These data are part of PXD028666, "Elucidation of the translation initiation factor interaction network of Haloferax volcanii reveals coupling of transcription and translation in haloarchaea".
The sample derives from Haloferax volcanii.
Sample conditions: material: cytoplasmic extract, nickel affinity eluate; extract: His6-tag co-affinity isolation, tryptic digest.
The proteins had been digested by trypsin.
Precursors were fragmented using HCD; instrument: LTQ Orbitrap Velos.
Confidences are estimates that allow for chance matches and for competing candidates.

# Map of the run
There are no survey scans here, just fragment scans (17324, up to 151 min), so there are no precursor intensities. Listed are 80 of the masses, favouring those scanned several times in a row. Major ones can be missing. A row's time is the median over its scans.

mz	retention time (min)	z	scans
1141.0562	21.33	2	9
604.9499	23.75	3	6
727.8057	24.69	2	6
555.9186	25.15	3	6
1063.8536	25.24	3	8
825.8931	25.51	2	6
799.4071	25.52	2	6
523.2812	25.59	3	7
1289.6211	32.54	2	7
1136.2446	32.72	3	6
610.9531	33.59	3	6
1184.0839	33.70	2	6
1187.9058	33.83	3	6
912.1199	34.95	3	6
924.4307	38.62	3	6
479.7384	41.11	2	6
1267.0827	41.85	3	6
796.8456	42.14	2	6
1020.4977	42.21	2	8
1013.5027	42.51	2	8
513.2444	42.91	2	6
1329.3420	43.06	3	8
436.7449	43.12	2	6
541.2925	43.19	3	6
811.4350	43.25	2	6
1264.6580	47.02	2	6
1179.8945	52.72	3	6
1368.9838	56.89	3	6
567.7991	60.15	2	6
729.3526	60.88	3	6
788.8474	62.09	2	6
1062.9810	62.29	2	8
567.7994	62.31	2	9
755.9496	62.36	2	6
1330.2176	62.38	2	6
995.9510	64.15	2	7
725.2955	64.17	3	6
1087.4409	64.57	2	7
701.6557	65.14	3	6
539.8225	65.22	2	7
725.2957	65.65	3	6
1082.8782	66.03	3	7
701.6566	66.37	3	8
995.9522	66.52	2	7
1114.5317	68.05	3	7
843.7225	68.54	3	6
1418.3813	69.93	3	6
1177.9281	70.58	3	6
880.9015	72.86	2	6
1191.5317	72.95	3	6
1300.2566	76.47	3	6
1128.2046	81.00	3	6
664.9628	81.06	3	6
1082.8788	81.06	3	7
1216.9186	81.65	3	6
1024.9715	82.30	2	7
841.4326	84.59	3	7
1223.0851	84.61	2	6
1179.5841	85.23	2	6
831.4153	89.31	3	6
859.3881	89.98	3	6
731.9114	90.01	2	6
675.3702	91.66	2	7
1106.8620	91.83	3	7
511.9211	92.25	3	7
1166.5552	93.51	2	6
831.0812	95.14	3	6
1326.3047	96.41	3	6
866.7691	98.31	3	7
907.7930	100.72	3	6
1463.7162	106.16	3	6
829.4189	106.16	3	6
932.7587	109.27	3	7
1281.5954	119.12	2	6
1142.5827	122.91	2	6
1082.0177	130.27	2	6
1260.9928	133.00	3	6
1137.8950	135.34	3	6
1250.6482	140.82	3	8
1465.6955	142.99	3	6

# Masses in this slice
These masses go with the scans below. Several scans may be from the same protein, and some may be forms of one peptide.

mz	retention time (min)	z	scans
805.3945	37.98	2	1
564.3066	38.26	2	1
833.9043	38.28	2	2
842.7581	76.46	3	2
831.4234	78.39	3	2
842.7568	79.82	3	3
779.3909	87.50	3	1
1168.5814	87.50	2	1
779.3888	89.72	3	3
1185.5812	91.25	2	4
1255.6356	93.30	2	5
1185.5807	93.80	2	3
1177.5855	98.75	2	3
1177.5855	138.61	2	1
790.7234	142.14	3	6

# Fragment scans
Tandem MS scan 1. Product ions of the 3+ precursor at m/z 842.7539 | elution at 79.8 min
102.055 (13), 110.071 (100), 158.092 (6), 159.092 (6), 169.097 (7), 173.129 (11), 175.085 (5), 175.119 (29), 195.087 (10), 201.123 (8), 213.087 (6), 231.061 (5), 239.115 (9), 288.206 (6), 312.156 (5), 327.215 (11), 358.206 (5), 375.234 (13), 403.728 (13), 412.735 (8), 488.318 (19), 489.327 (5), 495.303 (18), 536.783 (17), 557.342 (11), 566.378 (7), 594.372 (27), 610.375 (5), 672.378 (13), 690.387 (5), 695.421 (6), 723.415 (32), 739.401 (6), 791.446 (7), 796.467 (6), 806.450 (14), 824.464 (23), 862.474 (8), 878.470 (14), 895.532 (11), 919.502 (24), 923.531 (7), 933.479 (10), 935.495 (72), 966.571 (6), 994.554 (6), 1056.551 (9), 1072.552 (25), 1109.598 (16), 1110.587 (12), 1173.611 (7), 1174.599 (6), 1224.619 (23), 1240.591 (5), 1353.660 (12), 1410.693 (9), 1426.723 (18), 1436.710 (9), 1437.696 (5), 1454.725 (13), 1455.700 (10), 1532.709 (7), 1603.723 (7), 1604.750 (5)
Matches: {"RVAPAVETVADDETHGSTW(ox)ISLR": "90%"}
Protein: NUDIX domain-containing protein (JK351_12485, A0A8T5C3S2)
Matched peaks:
immonium E: 102.055
immonium H: 110.071
y1-NH3+: 158.092
immonium W: 159.092
internal AP: 169.097
internal TV-CO: 173.129
y1+: 175.119
internal HG: 195.087
internal TV: 201.123
internal DD: 231.061
internal TH: 239.115
y2+: 288.206
b3+: 327.215
y3-NH3+: 358.206
y3+: 375.234
b8-H2O++: 403.728
b8++: 412.735
y4+: 488.318
b5+: 495.303
y9++: 536.783
a6+: 566.378
b6+: 594.372
y5-H2O+: 672.378
y5+: 690.387
a7+: 695.421
b7+: 723.415
y6+: 791.446
a8+: 796.467
b8-H2O+: 806.450
b8+: 824.464
y7+: 878.470
a9+: 895.532
b9+: 923.531
y8+: 935.495
a10+: 966.571
b10+: 994.554
y9+: 1072.552
b11+: 1109.598
y10+: 1173.611
b12+: 1224.619
b13+: 1353.660
a14+: 1426.723
b14-H2O+: 1436.710
b14-NH3+: 1437.696
b14+: 1454.725
y13+: 1532.709
y14+: 1603.723

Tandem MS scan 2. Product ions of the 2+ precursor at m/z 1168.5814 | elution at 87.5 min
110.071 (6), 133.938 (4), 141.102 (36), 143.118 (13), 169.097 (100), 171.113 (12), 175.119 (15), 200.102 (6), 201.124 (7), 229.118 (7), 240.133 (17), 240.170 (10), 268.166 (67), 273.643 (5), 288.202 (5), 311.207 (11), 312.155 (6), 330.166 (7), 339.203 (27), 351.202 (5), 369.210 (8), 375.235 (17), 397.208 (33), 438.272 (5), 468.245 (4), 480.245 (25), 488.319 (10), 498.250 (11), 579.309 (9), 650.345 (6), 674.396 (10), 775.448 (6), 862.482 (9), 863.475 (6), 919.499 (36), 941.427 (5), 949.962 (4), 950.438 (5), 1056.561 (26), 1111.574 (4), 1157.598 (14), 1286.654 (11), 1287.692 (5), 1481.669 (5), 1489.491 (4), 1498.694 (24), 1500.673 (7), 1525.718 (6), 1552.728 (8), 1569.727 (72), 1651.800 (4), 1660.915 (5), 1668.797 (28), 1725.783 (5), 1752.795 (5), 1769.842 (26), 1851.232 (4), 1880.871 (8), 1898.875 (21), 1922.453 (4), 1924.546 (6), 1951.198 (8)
Matches: {"VAPAVETVAD(-h2o)DETHGSTWISLR": "50%", "VAPAVETVADD(-h2o)ETHGSTWISLR": "40%"}
The peaks do not settle the modification site.
Protein: NUDIX domain-containing protein (JK351_12485, A0A8T5C3S2)
Matched peaks, assuming the first:
immonium H: 110.071
internal AP-CO: 141.102
a2+: 143.118
internal AP: 169.097
b2+: 171.113
y1+: 175.119
internal TV: 201.124
internal VE: 229.118
internal APA: 240.133
a3+: 240.170
b3+: 268.166
y2+: 288.202
a4+: 311.207
internal VET-H2O: 312.155
internal VET: 330.166
b4+: 339.203
y3+: 375.235
internal PAVE: 397.208
b5+: 438.272
y4+: 488.319
b7-H2O+: 650.345
y5+: 674.396
y6+: 775.448
y7+: 862.482
y8+: 919.499
y17-NH3++: 941.427
y9+: 1056.561
y10+: 1157.598
y11+: 1286.654
y13-NH3+: 1481.669
y13+: 1498.694
y14+: 1569.727
y15+: 1668.797
y16+: 1769.842
y17-H2O+: 1880.871
y17+: 1898.875

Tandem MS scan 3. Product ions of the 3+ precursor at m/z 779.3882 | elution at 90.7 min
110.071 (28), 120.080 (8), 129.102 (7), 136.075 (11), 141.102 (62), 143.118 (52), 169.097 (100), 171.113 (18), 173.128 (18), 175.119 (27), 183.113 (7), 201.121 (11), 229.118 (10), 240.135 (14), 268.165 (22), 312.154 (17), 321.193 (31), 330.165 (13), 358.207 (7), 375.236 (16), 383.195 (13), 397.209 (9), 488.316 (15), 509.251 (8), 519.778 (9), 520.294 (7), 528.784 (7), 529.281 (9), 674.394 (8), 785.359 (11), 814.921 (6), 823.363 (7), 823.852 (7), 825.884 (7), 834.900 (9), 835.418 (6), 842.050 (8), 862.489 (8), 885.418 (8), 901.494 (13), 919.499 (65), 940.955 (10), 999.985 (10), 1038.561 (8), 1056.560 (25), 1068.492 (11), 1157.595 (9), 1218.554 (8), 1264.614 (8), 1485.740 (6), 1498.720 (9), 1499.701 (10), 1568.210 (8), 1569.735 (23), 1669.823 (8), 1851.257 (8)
Matches: {"VAPAVETVAD(-h2o)DETHGSTWISLR": "35%", "VAPAVETVADD(-h2o)ETHGSTWISLR": "35%", "VAPAVETVADDE(-h2o)THGSTWISLR": "15%"}
The peaks do not settle the modification site.
Protein: NUDIX domain-containing protein (JK351_12485, A0A8T5C3S2)
Matched peaks, assuming the first:
immonium H: 110.071
internal AP-CO: 141.102
a2+: 143.118
internal AP: 169.097
b2+: 171.113
internal TV-CO: 173.128
y1+: 175.119
internal TV-H2O: 183.113
internal TV: 201.121
internal VE: 229.118
internal APA: 240.135
b3+: 268.165
internal VET-H2O: 312.154
b4-H2O+: 321.193
internal VET: 330.165
y3-NH3+: 358.207
y3+: 375.236
internal PAVE: 397.209
y4+: 488.316
y9-H2O++: 519.778
y9++: 528.784
y9++ isotope: 529.281
y5+: 674.394
y14++: 785.359
y15-H2O++: 825.884
y15++: 834.900
y7+: 862.489
y16++: 885.418
y8-H2O+: 901.494
y8+: 919.499
y17-H2O++: 940.955
y9-H2O+: 1038.561
y9+: 1056.560
y10+: 1157.595
y13+: 1498.720
y14+: 1569.735

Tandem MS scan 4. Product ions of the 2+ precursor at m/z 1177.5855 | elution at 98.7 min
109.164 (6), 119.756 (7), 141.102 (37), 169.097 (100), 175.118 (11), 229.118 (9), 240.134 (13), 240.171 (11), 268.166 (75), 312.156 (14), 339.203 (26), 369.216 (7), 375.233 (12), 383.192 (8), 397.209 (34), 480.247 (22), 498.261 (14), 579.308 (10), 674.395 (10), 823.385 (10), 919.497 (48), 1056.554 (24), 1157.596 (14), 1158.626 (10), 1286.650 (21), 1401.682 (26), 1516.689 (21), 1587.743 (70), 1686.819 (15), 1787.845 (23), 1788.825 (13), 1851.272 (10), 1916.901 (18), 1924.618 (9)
Matches: {"VAPAVETVADDETHGSTWISLR": "99%"}
Protein: NUDIX domain-containing protein (JK351_12485, A0A8T5C3S2)
Matched peaks:
internal AP-CO: 141.102
internal AP: 169.097
y1+: 175.118
internal VE: 229.118
internal APA: 240.134
a3+: 240.171
b3+: 268.166
b4+: 339.203
y3+: 375.233
internal PAVE: 397.209
y5+: 674.395
y8+: 919.497
y9+: 1056.554
y10+: 1157.596
y11+: 1286.650
y12+: 1401.682
y13+: 1516.689
y14+: 1587.743
y15+: 1686.819
y16+: 1787.845
y17+: 1916.901

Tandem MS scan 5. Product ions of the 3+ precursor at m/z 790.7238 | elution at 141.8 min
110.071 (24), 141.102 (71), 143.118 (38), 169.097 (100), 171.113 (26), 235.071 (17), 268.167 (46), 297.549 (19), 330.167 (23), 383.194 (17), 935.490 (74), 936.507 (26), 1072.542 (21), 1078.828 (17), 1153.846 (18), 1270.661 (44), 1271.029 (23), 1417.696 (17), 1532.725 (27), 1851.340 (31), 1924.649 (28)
Matches: {"VAPAVETVADDETHGSTW(ox)ISLR": "35%"}
Protein: NUDIX domain-containing protein (JK351_12485, A0A8T5C3S2), if the peptide is right
Matched peaks:
immonium H: 110.071
a2+: 143.118
b2+: 171.113
b3+: 268.167
internal VET: 330.167
y8+: 935.490
y9+: 1072.542
y12+: 1417.696
y13+: 1532.725

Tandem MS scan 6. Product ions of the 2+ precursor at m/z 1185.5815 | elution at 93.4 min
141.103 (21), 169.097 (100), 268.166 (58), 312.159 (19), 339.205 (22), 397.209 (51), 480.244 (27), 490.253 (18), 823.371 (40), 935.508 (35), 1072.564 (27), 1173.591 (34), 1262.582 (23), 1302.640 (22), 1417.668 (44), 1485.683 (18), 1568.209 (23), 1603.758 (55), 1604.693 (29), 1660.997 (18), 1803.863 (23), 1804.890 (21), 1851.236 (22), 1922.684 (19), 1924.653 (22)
Matches: {"VAPAVETVADDETHGSTW(ox)ISLR": "35%"}
Protein: NUDIX domain-containing protein (JK351_12485, A0A8T5C3S2), if the peptide is right
Matched peaks:
internal AP-CO: 141.103
internal AP: 169.097
b3+: 268.166
b4+: 339.205
internal PAVE: 397.209
y8+: 935.508
y9+: 1072.564
y10+: 1173.591
y11+: 1302.640
y12+: 1417.668
y14+: 1603.758
y16+: 1803.863

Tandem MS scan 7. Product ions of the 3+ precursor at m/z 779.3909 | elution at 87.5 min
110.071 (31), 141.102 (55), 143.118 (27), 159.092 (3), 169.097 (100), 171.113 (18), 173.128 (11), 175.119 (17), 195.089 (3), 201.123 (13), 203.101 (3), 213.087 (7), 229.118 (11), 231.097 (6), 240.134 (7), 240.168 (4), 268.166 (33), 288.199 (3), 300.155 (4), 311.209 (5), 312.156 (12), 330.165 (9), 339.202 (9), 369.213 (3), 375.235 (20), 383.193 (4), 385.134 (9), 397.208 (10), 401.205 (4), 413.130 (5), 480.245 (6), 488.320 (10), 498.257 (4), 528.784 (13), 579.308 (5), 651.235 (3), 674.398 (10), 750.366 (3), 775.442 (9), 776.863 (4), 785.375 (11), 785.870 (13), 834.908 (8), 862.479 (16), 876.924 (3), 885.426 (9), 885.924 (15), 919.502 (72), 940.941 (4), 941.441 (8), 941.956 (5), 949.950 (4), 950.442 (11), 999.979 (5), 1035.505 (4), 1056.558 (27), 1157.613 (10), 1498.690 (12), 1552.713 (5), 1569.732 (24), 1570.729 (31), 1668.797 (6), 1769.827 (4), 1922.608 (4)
Matches: {"VAPAVETVAD(-h2o)DETHGSTWISLR": "40%", "VAPAVETVADD(-h2o)ETHGSTWISLR": "40%", "VAPAVETVADDE(-h2o)THGSTWISLR": "15%"}
The peaks do not settle the modification site.
Protein: NUDIX domain-containing protein (JK351_12485, A0A8T5C3S2)
Matched peaks, assuming the first:
immonium H: 110.071
internal AP-CO: 141.102
a2+: 143.118
immonium W: 159.092
internal AP: 169.097
b2+: 171.113
internal TV-CO: 173.128
y1+: 175.119
internal HG: 195.089
internal TV: 201.123
internal ET-CO: 203.101
internal ET-H2O: 213.087
internal VE: 229.118
internal ET: 231.097
internal APA: 240.134
a3+: 240.168
b3+: 268.166
y2+: 288.199
internal AVE: 300.155
a4+: 311.209
internal VET-H2O: 312.156
internal VET: 330.165
b4+: 339.202
y3+: 375.235
internal PAVE: 397.208
internal AVET: 401.205
internal AD(-h2o)DE: 413.130
y4+: 488.320
internal PAVET: 498.257
y9++: 528.784
y10++: 579.308
y5+: 674.398
y6+: 775.442
y14-NH3++: 776.863
y14++: 785.375
y14++ isotope: 785.870
y15++: 834.908
y7+: 862.479
y16++: 885.426
y16++ isotope: 885.924
y8+: 919.502
y17-H2O++: 940.941
y17-NH3++: 941.441
y17++: 949.950
y9+: 1056.558
y10+: 1157.613
y13+: 1498.690
y14-NH3+: 1552.713
y14+: 1569.732
y14+ isotope: 1570.729
y15+: 1668.797
y16+: 1769.827

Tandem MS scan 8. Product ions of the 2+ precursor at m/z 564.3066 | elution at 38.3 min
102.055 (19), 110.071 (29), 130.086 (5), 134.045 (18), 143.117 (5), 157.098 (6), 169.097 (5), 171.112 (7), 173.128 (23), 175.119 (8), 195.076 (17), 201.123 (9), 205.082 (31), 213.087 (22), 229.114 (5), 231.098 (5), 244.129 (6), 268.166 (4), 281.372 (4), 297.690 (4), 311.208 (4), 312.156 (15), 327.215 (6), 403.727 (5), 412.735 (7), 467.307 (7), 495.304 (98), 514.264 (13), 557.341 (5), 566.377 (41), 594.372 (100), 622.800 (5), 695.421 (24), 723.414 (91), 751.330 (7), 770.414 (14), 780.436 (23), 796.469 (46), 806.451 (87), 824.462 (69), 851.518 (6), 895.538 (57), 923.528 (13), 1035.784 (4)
Relative to scan 1, this peptide measures about 1398.64 Da lighter. Shared peaks include that scan's b3+, b5+, b6+, b7+, b8+, b8++ and b9+. Moved by the same mass: that scan's y14+ to 205.082 (y2+ here).
Matches: {"RVAPAVETVAD": "99%"}
Protein: NUDIX domain-containing protein (JK351_12485, A0A8T5C3S2)
Matched peaks:
immonium E: 102.055
y1+: 134.045
internal VA-CO: 143.117
internal AP: 169.097
internal VA: 171.112
internal TV-CO: 173.128
internal TV: 201.123
y2+: 205.082
internal ET-H2O: 213.087
internal ET: 231.098
internal VAP: 268.166
b6++: 297.690
b3+: 327.215
b8-H2O++: 403.727
b8++: 412.735
a5+: 467.307
b5+: 495.304
a6+: 566.377
b6+: 594.372
a7+: 695.421
b7+: 723.414
a8+: 796.469
b8-H2O+: 806.451
b8+: 824.462
a9+: 895.538
b9+: 923.528

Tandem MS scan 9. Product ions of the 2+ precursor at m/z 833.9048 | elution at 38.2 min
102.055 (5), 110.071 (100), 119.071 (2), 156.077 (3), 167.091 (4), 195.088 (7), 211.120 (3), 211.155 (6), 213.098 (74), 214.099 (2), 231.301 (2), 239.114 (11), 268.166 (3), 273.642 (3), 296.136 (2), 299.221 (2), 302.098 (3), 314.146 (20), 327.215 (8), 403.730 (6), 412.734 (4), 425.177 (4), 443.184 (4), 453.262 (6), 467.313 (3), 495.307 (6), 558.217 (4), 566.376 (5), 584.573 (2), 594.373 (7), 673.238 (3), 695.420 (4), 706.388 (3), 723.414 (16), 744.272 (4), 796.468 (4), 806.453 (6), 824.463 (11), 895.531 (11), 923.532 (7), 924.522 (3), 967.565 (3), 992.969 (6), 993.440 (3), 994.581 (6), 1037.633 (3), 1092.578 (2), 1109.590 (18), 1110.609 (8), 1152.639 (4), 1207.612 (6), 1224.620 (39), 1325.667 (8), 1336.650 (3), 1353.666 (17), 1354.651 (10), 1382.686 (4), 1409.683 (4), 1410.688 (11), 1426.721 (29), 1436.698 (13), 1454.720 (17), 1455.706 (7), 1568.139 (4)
Compared with scan 8, this peptide measures about 539.20 Da heavier. Shared peaks include scan 8's b3+, b5+, b6+, b7+, b8+, b8++ and b9+. Moved by the same mass: that scan's y1+ to 673.238 (y6+ here), y2+ to 744.272 (y7+ here).
Matches: {"RVAPAVETVADDETHG": "99%"}
Protein: NUDIX domain-containing protein (JK351_12485, A0A8T5C3S2)
Matched peaks:
immonium E: 102.055
immonium H: 110.071
y2-H2O+: 195.088
internal TH-CO: 211.120
y2+: 213.098
y2+ isotope: 214.099
internal TH: 239.114
internal VAP: 268.166
y3-H2O+: 296.136
a3+: 299.221
internal ADD: 302.098
y3+: 314.146
b3+: 327.215
b8-H2O++: 403.730
b8++: 412.734
y4-H2O+: 425.177
y4+: 443.184
b9-H2O++: 453.262
b5+: 495.307
y5+: 558.217
a6+: 566.376
b6+: 594.373
y6+: 673.238
a7+: 695.420
b7-NH3+: 706.388
b7+: 723.414
y7+: 744.272
a8+: 796.468
b8-H2O+: 806.453
b8+: 824.463
a9+: 895.531
b9+: 923.532
b10+: 994.581
b11-NH3+: 1092.578
b11+: 1109.590
b12-NH3+: 1207.612
b12+: 1224.620
a13+: 1325.667
b13-NH3+: 1336.650
b13+: 1353.666
a14+: 1426.721
b14-H2O+: 1436.698
b14+: 1454.720

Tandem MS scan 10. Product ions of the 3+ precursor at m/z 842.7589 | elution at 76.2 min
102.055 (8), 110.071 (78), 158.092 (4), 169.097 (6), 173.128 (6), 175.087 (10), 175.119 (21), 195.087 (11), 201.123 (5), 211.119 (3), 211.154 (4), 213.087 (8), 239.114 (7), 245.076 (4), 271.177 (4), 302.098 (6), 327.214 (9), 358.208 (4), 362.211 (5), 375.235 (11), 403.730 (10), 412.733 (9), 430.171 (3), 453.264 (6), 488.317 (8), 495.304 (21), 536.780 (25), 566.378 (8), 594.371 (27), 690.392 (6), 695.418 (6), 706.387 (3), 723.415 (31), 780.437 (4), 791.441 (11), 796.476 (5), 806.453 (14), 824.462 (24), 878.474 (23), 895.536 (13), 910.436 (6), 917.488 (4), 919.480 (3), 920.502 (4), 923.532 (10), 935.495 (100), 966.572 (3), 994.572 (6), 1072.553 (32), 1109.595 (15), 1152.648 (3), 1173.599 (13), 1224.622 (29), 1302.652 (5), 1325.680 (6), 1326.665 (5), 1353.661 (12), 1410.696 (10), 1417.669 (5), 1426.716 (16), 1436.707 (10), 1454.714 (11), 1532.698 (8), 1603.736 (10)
Same precursor as scan 1, but 4 min earlier. The peaks in common include that scan's y6+, y7+, y8+, y9+, y9++, y10+, y13+ and y14+.
Matches: {"RVAPAVETVADDETHGSTW(ox)ISLR": "90%"}
Protein: NUDIX domain-containing protein (JK351_12485, A0A8T5C3S2)
Matched peaks:
immonium E: 102.055
immonium H: 110.071
y1-NH3+: 158.092
internal AP: 169.097
internal TV-CO: 173.128
y1+: 175.119
internal HG: 195.087
internal TV: 201.123
internal TH-CO: 211.119
internal TH: 239.114
internal DE: 245.076
y2-NH3+: 271.177
internal ADD: 302.098
b3+: 327.214
y3-NH3+: 358.208
b7++: 362.211
y3+: 375.235
b8-H2O++: 403.730
b8++: 412.733
b9-H2O++: 453.264
y4+: 488.317
b5+: 495.304
y9++: 536.780
a6+: 566.378
b6+: 594.371
y5+: 690.392
a7+: 695.418
b7-NH3+: 706.387
b7+: 723.415
y6+: 791.441
b8-H2O+: 806.453
b8+: 824.462
y7+: 878.474
a9+: 895.536
y8-H2O+: 917.488
b9+: 923.532
y8+: 935.495
a10+: 966.572
b10+: 994.572
y9+: 1072.553
b11+: 1109.595
y10+: 1173.599
b12+: 1224.622
y11+: 1302.652
b13+: 1353.661
y12+: 1417.669
a14+: 1426.716
b14-H2O+: 1436.707
b14+: 1454.714
y13+: 1532.698
y14+: 1603.736

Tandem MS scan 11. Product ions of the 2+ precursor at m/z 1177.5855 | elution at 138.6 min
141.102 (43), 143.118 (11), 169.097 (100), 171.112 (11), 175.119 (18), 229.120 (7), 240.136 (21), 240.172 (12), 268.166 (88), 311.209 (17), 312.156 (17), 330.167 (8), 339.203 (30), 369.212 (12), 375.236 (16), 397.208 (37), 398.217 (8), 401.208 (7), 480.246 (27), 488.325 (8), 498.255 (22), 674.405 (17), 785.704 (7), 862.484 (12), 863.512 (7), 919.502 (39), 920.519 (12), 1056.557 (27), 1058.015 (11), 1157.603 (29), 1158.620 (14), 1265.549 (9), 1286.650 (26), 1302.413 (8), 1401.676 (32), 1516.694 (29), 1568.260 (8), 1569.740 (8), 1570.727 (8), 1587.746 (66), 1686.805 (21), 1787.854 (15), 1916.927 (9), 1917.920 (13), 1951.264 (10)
The same precursor as scan 4, but 40 min later. Shared peaks include that scan's y10+, y11+, y12+, y13+, y14+, y15+, y16+ and y17+.
Matches: {"VAPAVETVADDETHGSTWISLR": "99%"}
Protein: NUDIX domain-containing protein (JK351_12485, A0A8T5C3S2)
Matched peaks:
internal AP-CO: 141.102
a2+: 143.118
internal AP: 169.097
b2+: 171.112
y1+: 175.119
internal VE: 229.120
internal APA: 240.136
a3+: 240.172
b3+: 268.166
a4+: 311.209
internal VET-H2O: 312.156
internal VET: 330.167
b4+: 339.203
y3+: 375.236
internal PAVE: 397.208
y4+: 488.325
internal PAVET: 498.255
y5+: 674.405
y7+: 862.484
y8+: 919.502
y9+: 1056.557
y10+: 1157.603
y11+: 1286.650
y12+: 1401.676
y13+: 1516.694
y14-H2O+: 1569.740
y14-NH3+: 1570.727
y14+: 1587.746
y15+: 1686.805
y16+: 1787.854
y17+: 1916.927
y17+ isotope: 1917.920

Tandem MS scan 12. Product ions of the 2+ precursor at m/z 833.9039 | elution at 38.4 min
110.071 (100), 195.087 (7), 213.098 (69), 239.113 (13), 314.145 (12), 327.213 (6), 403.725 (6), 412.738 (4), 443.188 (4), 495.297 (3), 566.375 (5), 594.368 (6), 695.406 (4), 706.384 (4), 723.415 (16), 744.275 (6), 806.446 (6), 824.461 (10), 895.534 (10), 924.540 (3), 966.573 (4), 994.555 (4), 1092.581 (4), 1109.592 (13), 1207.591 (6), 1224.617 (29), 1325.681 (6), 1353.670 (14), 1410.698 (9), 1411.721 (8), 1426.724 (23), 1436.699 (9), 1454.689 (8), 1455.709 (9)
Same precursor as scan 9 and at about the same time. Recurring here: scan 9's b11+, b12+, b13+, b14+, y2+, y3+, y4+ and y7+.
Matches: {"RVAPAVETVADDETHG": "99%"}
Protein: NUDIX domain-containing protein (JK351_12485, A0A8T5C3S2)
Matched peaks:
immonium H: 110.071
y2-H2O+: 195.087
y2+: 213.098
internal TH: 239.113
y3+: 314.145
b3+: 327.213
b8-H2O++: 403.725
b8++: 412.738
y4+: 443.188
b5+: 495.297
a6+: 566.375
b6+: 594.368
b7-NH3+: 706.384
b7+: 723.415
y7+: 744.275
b8-H2O+: 806.446
b8+: 824.461
a10+: 966.573
b10+: 994.555
b11-NH3+: 1092.581
b11+: 1109.592
b12-NH3+: 1207.591
b12+: 1224.617
b13+: 1353.670
b14-H2O+: 1436.699
b14+: 1454.689

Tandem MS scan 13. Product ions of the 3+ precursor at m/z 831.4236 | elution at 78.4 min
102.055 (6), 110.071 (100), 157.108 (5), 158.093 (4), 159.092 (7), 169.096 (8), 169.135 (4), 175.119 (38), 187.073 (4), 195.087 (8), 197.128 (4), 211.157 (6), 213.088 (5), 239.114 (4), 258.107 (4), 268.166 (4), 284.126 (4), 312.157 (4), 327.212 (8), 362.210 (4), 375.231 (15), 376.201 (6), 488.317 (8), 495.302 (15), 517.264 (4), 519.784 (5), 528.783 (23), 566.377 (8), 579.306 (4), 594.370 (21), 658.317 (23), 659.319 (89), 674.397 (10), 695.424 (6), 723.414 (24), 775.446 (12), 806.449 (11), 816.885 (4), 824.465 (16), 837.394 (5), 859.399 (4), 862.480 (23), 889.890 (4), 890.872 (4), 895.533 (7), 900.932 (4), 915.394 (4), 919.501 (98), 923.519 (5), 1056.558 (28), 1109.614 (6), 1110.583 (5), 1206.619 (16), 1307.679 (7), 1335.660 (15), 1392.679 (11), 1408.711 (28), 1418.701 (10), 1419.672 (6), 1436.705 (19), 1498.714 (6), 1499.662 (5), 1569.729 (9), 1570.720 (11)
Matches: {"RVAPAVETVADD(-h2o)ETHGSTWISLR": "45%", "RVAPAVETVAD(-h2o)DETHGSTWISLR": "45%"}
The peaks do not settle the modification site.
Protein: NUDIX domain-containing protein (JK351_12485, A0A8T5C3S2)
Matched peaks, assuming the first:
immonium E: 102.055
immonium H: 110.071
y1-H2O+: 157.108
y1-NH3+: 158.093
immonium W: 159.092
internal AP: 169.096
y1+: 175.119
internal AD: 187.073
internal HG: 195.087
internal TH: 239.114
internal VAP: 268.166
b3+: 327.212
b7++: 362.210
y3+: 375.231
y4+: 488.317
b5+: 495.302
y9-H2O++: 519.784
y9++: 528.783
a6+: 566.377
y10++: 579.306
b6+: 594.370
b13-H2O++: 659.319
y5+: 674.397
a7+: 695.424
b7+: 723.414
y6+: 775.446
b8-H2O+: 806.449
b8+: 824.465
b17++: 859.399
y7+: 862.480
a9+: 895.533
b18-H2O++: 900.932
y8+: 919.501
b9+: 923.519
y9+: 1056.558
b11+: 1109.614
b12+: 1206.619
b13+: 1335.660
a14+: 1408.711
b14-H2O+: 1418.701
b14-NH3+: 1419.672
b14+: 1436.705
y13+: 1498.714
y14+: 1569.729
y14+ isotope: 1570.720

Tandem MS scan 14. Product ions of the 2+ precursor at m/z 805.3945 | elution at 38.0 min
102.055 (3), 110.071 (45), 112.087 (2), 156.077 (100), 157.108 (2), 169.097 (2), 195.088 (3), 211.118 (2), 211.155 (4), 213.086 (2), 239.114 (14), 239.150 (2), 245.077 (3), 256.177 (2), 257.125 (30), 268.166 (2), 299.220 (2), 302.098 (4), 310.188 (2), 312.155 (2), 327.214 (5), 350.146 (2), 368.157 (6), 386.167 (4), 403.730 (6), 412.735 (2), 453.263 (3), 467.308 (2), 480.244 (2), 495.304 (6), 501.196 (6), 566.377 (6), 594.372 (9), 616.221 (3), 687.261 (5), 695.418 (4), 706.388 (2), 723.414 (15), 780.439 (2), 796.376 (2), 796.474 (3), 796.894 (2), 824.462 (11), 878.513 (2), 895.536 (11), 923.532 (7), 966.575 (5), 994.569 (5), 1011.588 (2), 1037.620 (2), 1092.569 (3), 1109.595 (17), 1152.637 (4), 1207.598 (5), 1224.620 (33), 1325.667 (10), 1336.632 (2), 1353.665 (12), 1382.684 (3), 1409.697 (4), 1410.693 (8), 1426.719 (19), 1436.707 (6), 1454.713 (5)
Compared with scan 12, the neutral mass is about 57.02 Da lighter. Shared peaks include scan 12's b7+, b8+, b8++, b10+, b11+, b12+, b13+ and b14+. Shifted by that mass: scan 12's y2+ to 156.077 (y1+ here), y3+ to 257.125 (y2+ here), y4+ to 386.167 (y3+ here), y7+ to 687.261 (y6+ here).
Matches: {"RVAPAVETVADDETH": "99%"}
Protein: NUDIX domain-containing protein (JK351_12485, A0A8T5C3S2)
Matched peaks:
immonium E: 102.055
immonium H: 110.071
immonium R-NH3: 112.087
y1+: 156.077
internal AP: 169.097
y2-H2O+: 239.114
b2-NH3+: 239.150
internal DE: 245.077
b2+: 256.177
y2+: 257.125
internal VAP: 268.166
a3+: 299.220
internal ADD: 302.098
b3-NH3+: 310.188
b3+: 327.214
y3-H2O+: 368.157
y3+: 386.167
b8-H2O++: 403.730
b8++: 412.735
b9-H2O++: 453.263
a5+: 467.308
b5+: 495.304
y4+: 501.196
a6+: 566.377
b6+: 594.372
y5+: 616.221
y6+: 687.261
a7+: 695.418
b7-NH3+: 706.388
b7+: 723.414
b8+: 824.462
a9+: 895.536
b9+: 923.532
a10+: 966.575
b10+: 994.569
b11-NH3+: 1092.569
b11+: 1109.595
b12-NH3+: 1207.598
b12+: 1224.620
a13+: 1325.667
b13-NH3+: 1336.632
b13+: 1353.665
a14+: 1426.719
b14-H2O+: 1436.707
b14+: 1454.713

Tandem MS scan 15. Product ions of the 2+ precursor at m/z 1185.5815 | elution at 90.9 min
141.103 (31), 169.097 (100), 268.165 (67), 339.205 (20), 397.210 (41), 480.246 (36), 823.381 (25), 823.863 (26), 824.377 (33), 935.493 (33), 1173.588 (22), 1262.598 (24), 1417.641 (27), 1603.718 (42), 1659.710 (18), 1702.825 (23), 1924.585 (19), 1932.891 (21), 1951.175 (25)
Matches: {"VAPAVETVADDETHGSTW(ox)ISLR": "35%"}
Protein: NUDIX domain-containing protein (JK351_12485, A0A8T5C3S2), if the peptide is right
Matched peaks:
internal AP-CO: 141.103
internal AP: 169.097
b3+: 268.165
b4+: 339.205
internal PAVE: 397.210
y8+: 935.493
y10+: 1173.588
b14-H2O+: 1417.641
y14+: 1603.718
y15+: 1702.825
y17+: 1932.891

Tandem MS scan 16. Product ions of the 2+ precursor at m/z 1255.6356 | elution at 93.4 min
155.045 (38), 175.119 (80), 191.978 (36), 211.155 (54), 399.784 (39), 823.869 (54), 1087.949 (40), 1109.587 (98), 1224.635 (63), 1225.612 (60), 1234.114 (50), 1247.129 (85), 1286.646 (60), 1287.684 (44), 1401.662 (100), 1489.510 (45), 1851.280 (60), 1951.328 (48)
Compared with scan 1, the neutral mass is about 15.98 Da lighter. Shared peaks include scan 1's b11+, b12+ and y1+.
Matches: {"RVAPAVETVADDETHGSTWISLR": "60%"}
Protein: NUDIX domain-containing protein (JK351_12485, A0A8T5C3S2), if the peptide is right
Matched peaks:
y1+: 175.119
b11+: 1109.587
b12+: 1224.635
parent-NH3++: 1247.129
y11+: 1286.646
y12+: 1401.662

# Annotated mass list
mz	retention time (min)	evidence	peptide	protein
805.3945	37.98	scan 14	RVAPAVETVADDETH	NUDIX domain-containing protein (A0A8T5C3S2)
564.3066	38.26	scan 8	RVAPAVETVAD	NUDIX domain-containing protein (A0A8T5C3S2)
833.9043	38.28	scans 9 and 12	RVAPAVETVADDETHG	NUDIX domain-containing protein (A0A8T5C3S2)
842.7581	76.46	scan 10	RVAPAVETVADDETHGSTW(ox)ISLR	NUDIX domain-containing protein (A0A8T5C3S2)
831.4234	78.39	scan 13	RVAPAVETVADD(-h2o)ETHGSTWISLR (site uncertain)	NUDIX domain-containing protein (A0A8T5C3S2)
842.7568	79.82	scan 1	RVAPAVETVADDETHGSTW(ox)ISLR	NUDIX domain-containing protein (A0A8T5C3S2)
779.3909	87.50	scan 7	VAPAVETVAD(-h2o)DETHGSTWISLR (site uncertain)	NUDIX domain-containing protein (A0A8T5C3S2)
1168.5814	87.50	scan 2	VAPAVETVAD(-h2o)DETHGSTWISLR (site uncertain)	NUDIX domain-containing protein (A0A8T5C3S2)
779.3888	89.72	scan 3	VAPAVETVAD(-h2o)DETHGSTWISLR (site uncertain)	NUDIX domain-containing protein (A0A8T5C3S2)
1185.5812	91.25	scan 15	VAPAVETVADDETHGSTW(ox)ISLR (only a guess)	NUDIX domain-containing protein (A0A8T5C3S2), if the peptide is right
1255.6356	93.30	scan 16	RVAPAVETVADDETHGSTWISLR (uncertain)	NUDIX domain-containing protein (A0A8T5C3S2), if the peptide is right
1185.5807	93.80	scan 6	VAPAVETVADDETHGSTW(ox)ISLR (only a guess)	NUDIX domain-containing protein (A0A8T5C3S2), if the peptide is right
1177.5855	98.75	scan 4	VAPAVETVADDETHGSTWISLR	NUDIX domain-containing protein (A0A8T5C3S2)
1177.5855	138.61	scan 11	VAPAVETVADDETHGSTWISLR	NUDIX domain-containing protein (A0A8T5C3S2)
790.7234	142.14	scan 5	VAPAVETVADDETHGSTW(ox)ISLR (only a guess)	NUDIX domain-containing protein (A0A8T5C3S2), if the peptide is right

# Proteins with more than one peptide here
- Scans 1, 2, 3, 4, 7, 8, 9, 10, 11, 12, 13 and 14: 5 peptides of NUDIX domain-containing protein (JK351_12485, A0A8T5C3S2). These scans cover residues 128-150 of its 413 residues. Scans 5, 6, 15 and 16 may belong here too.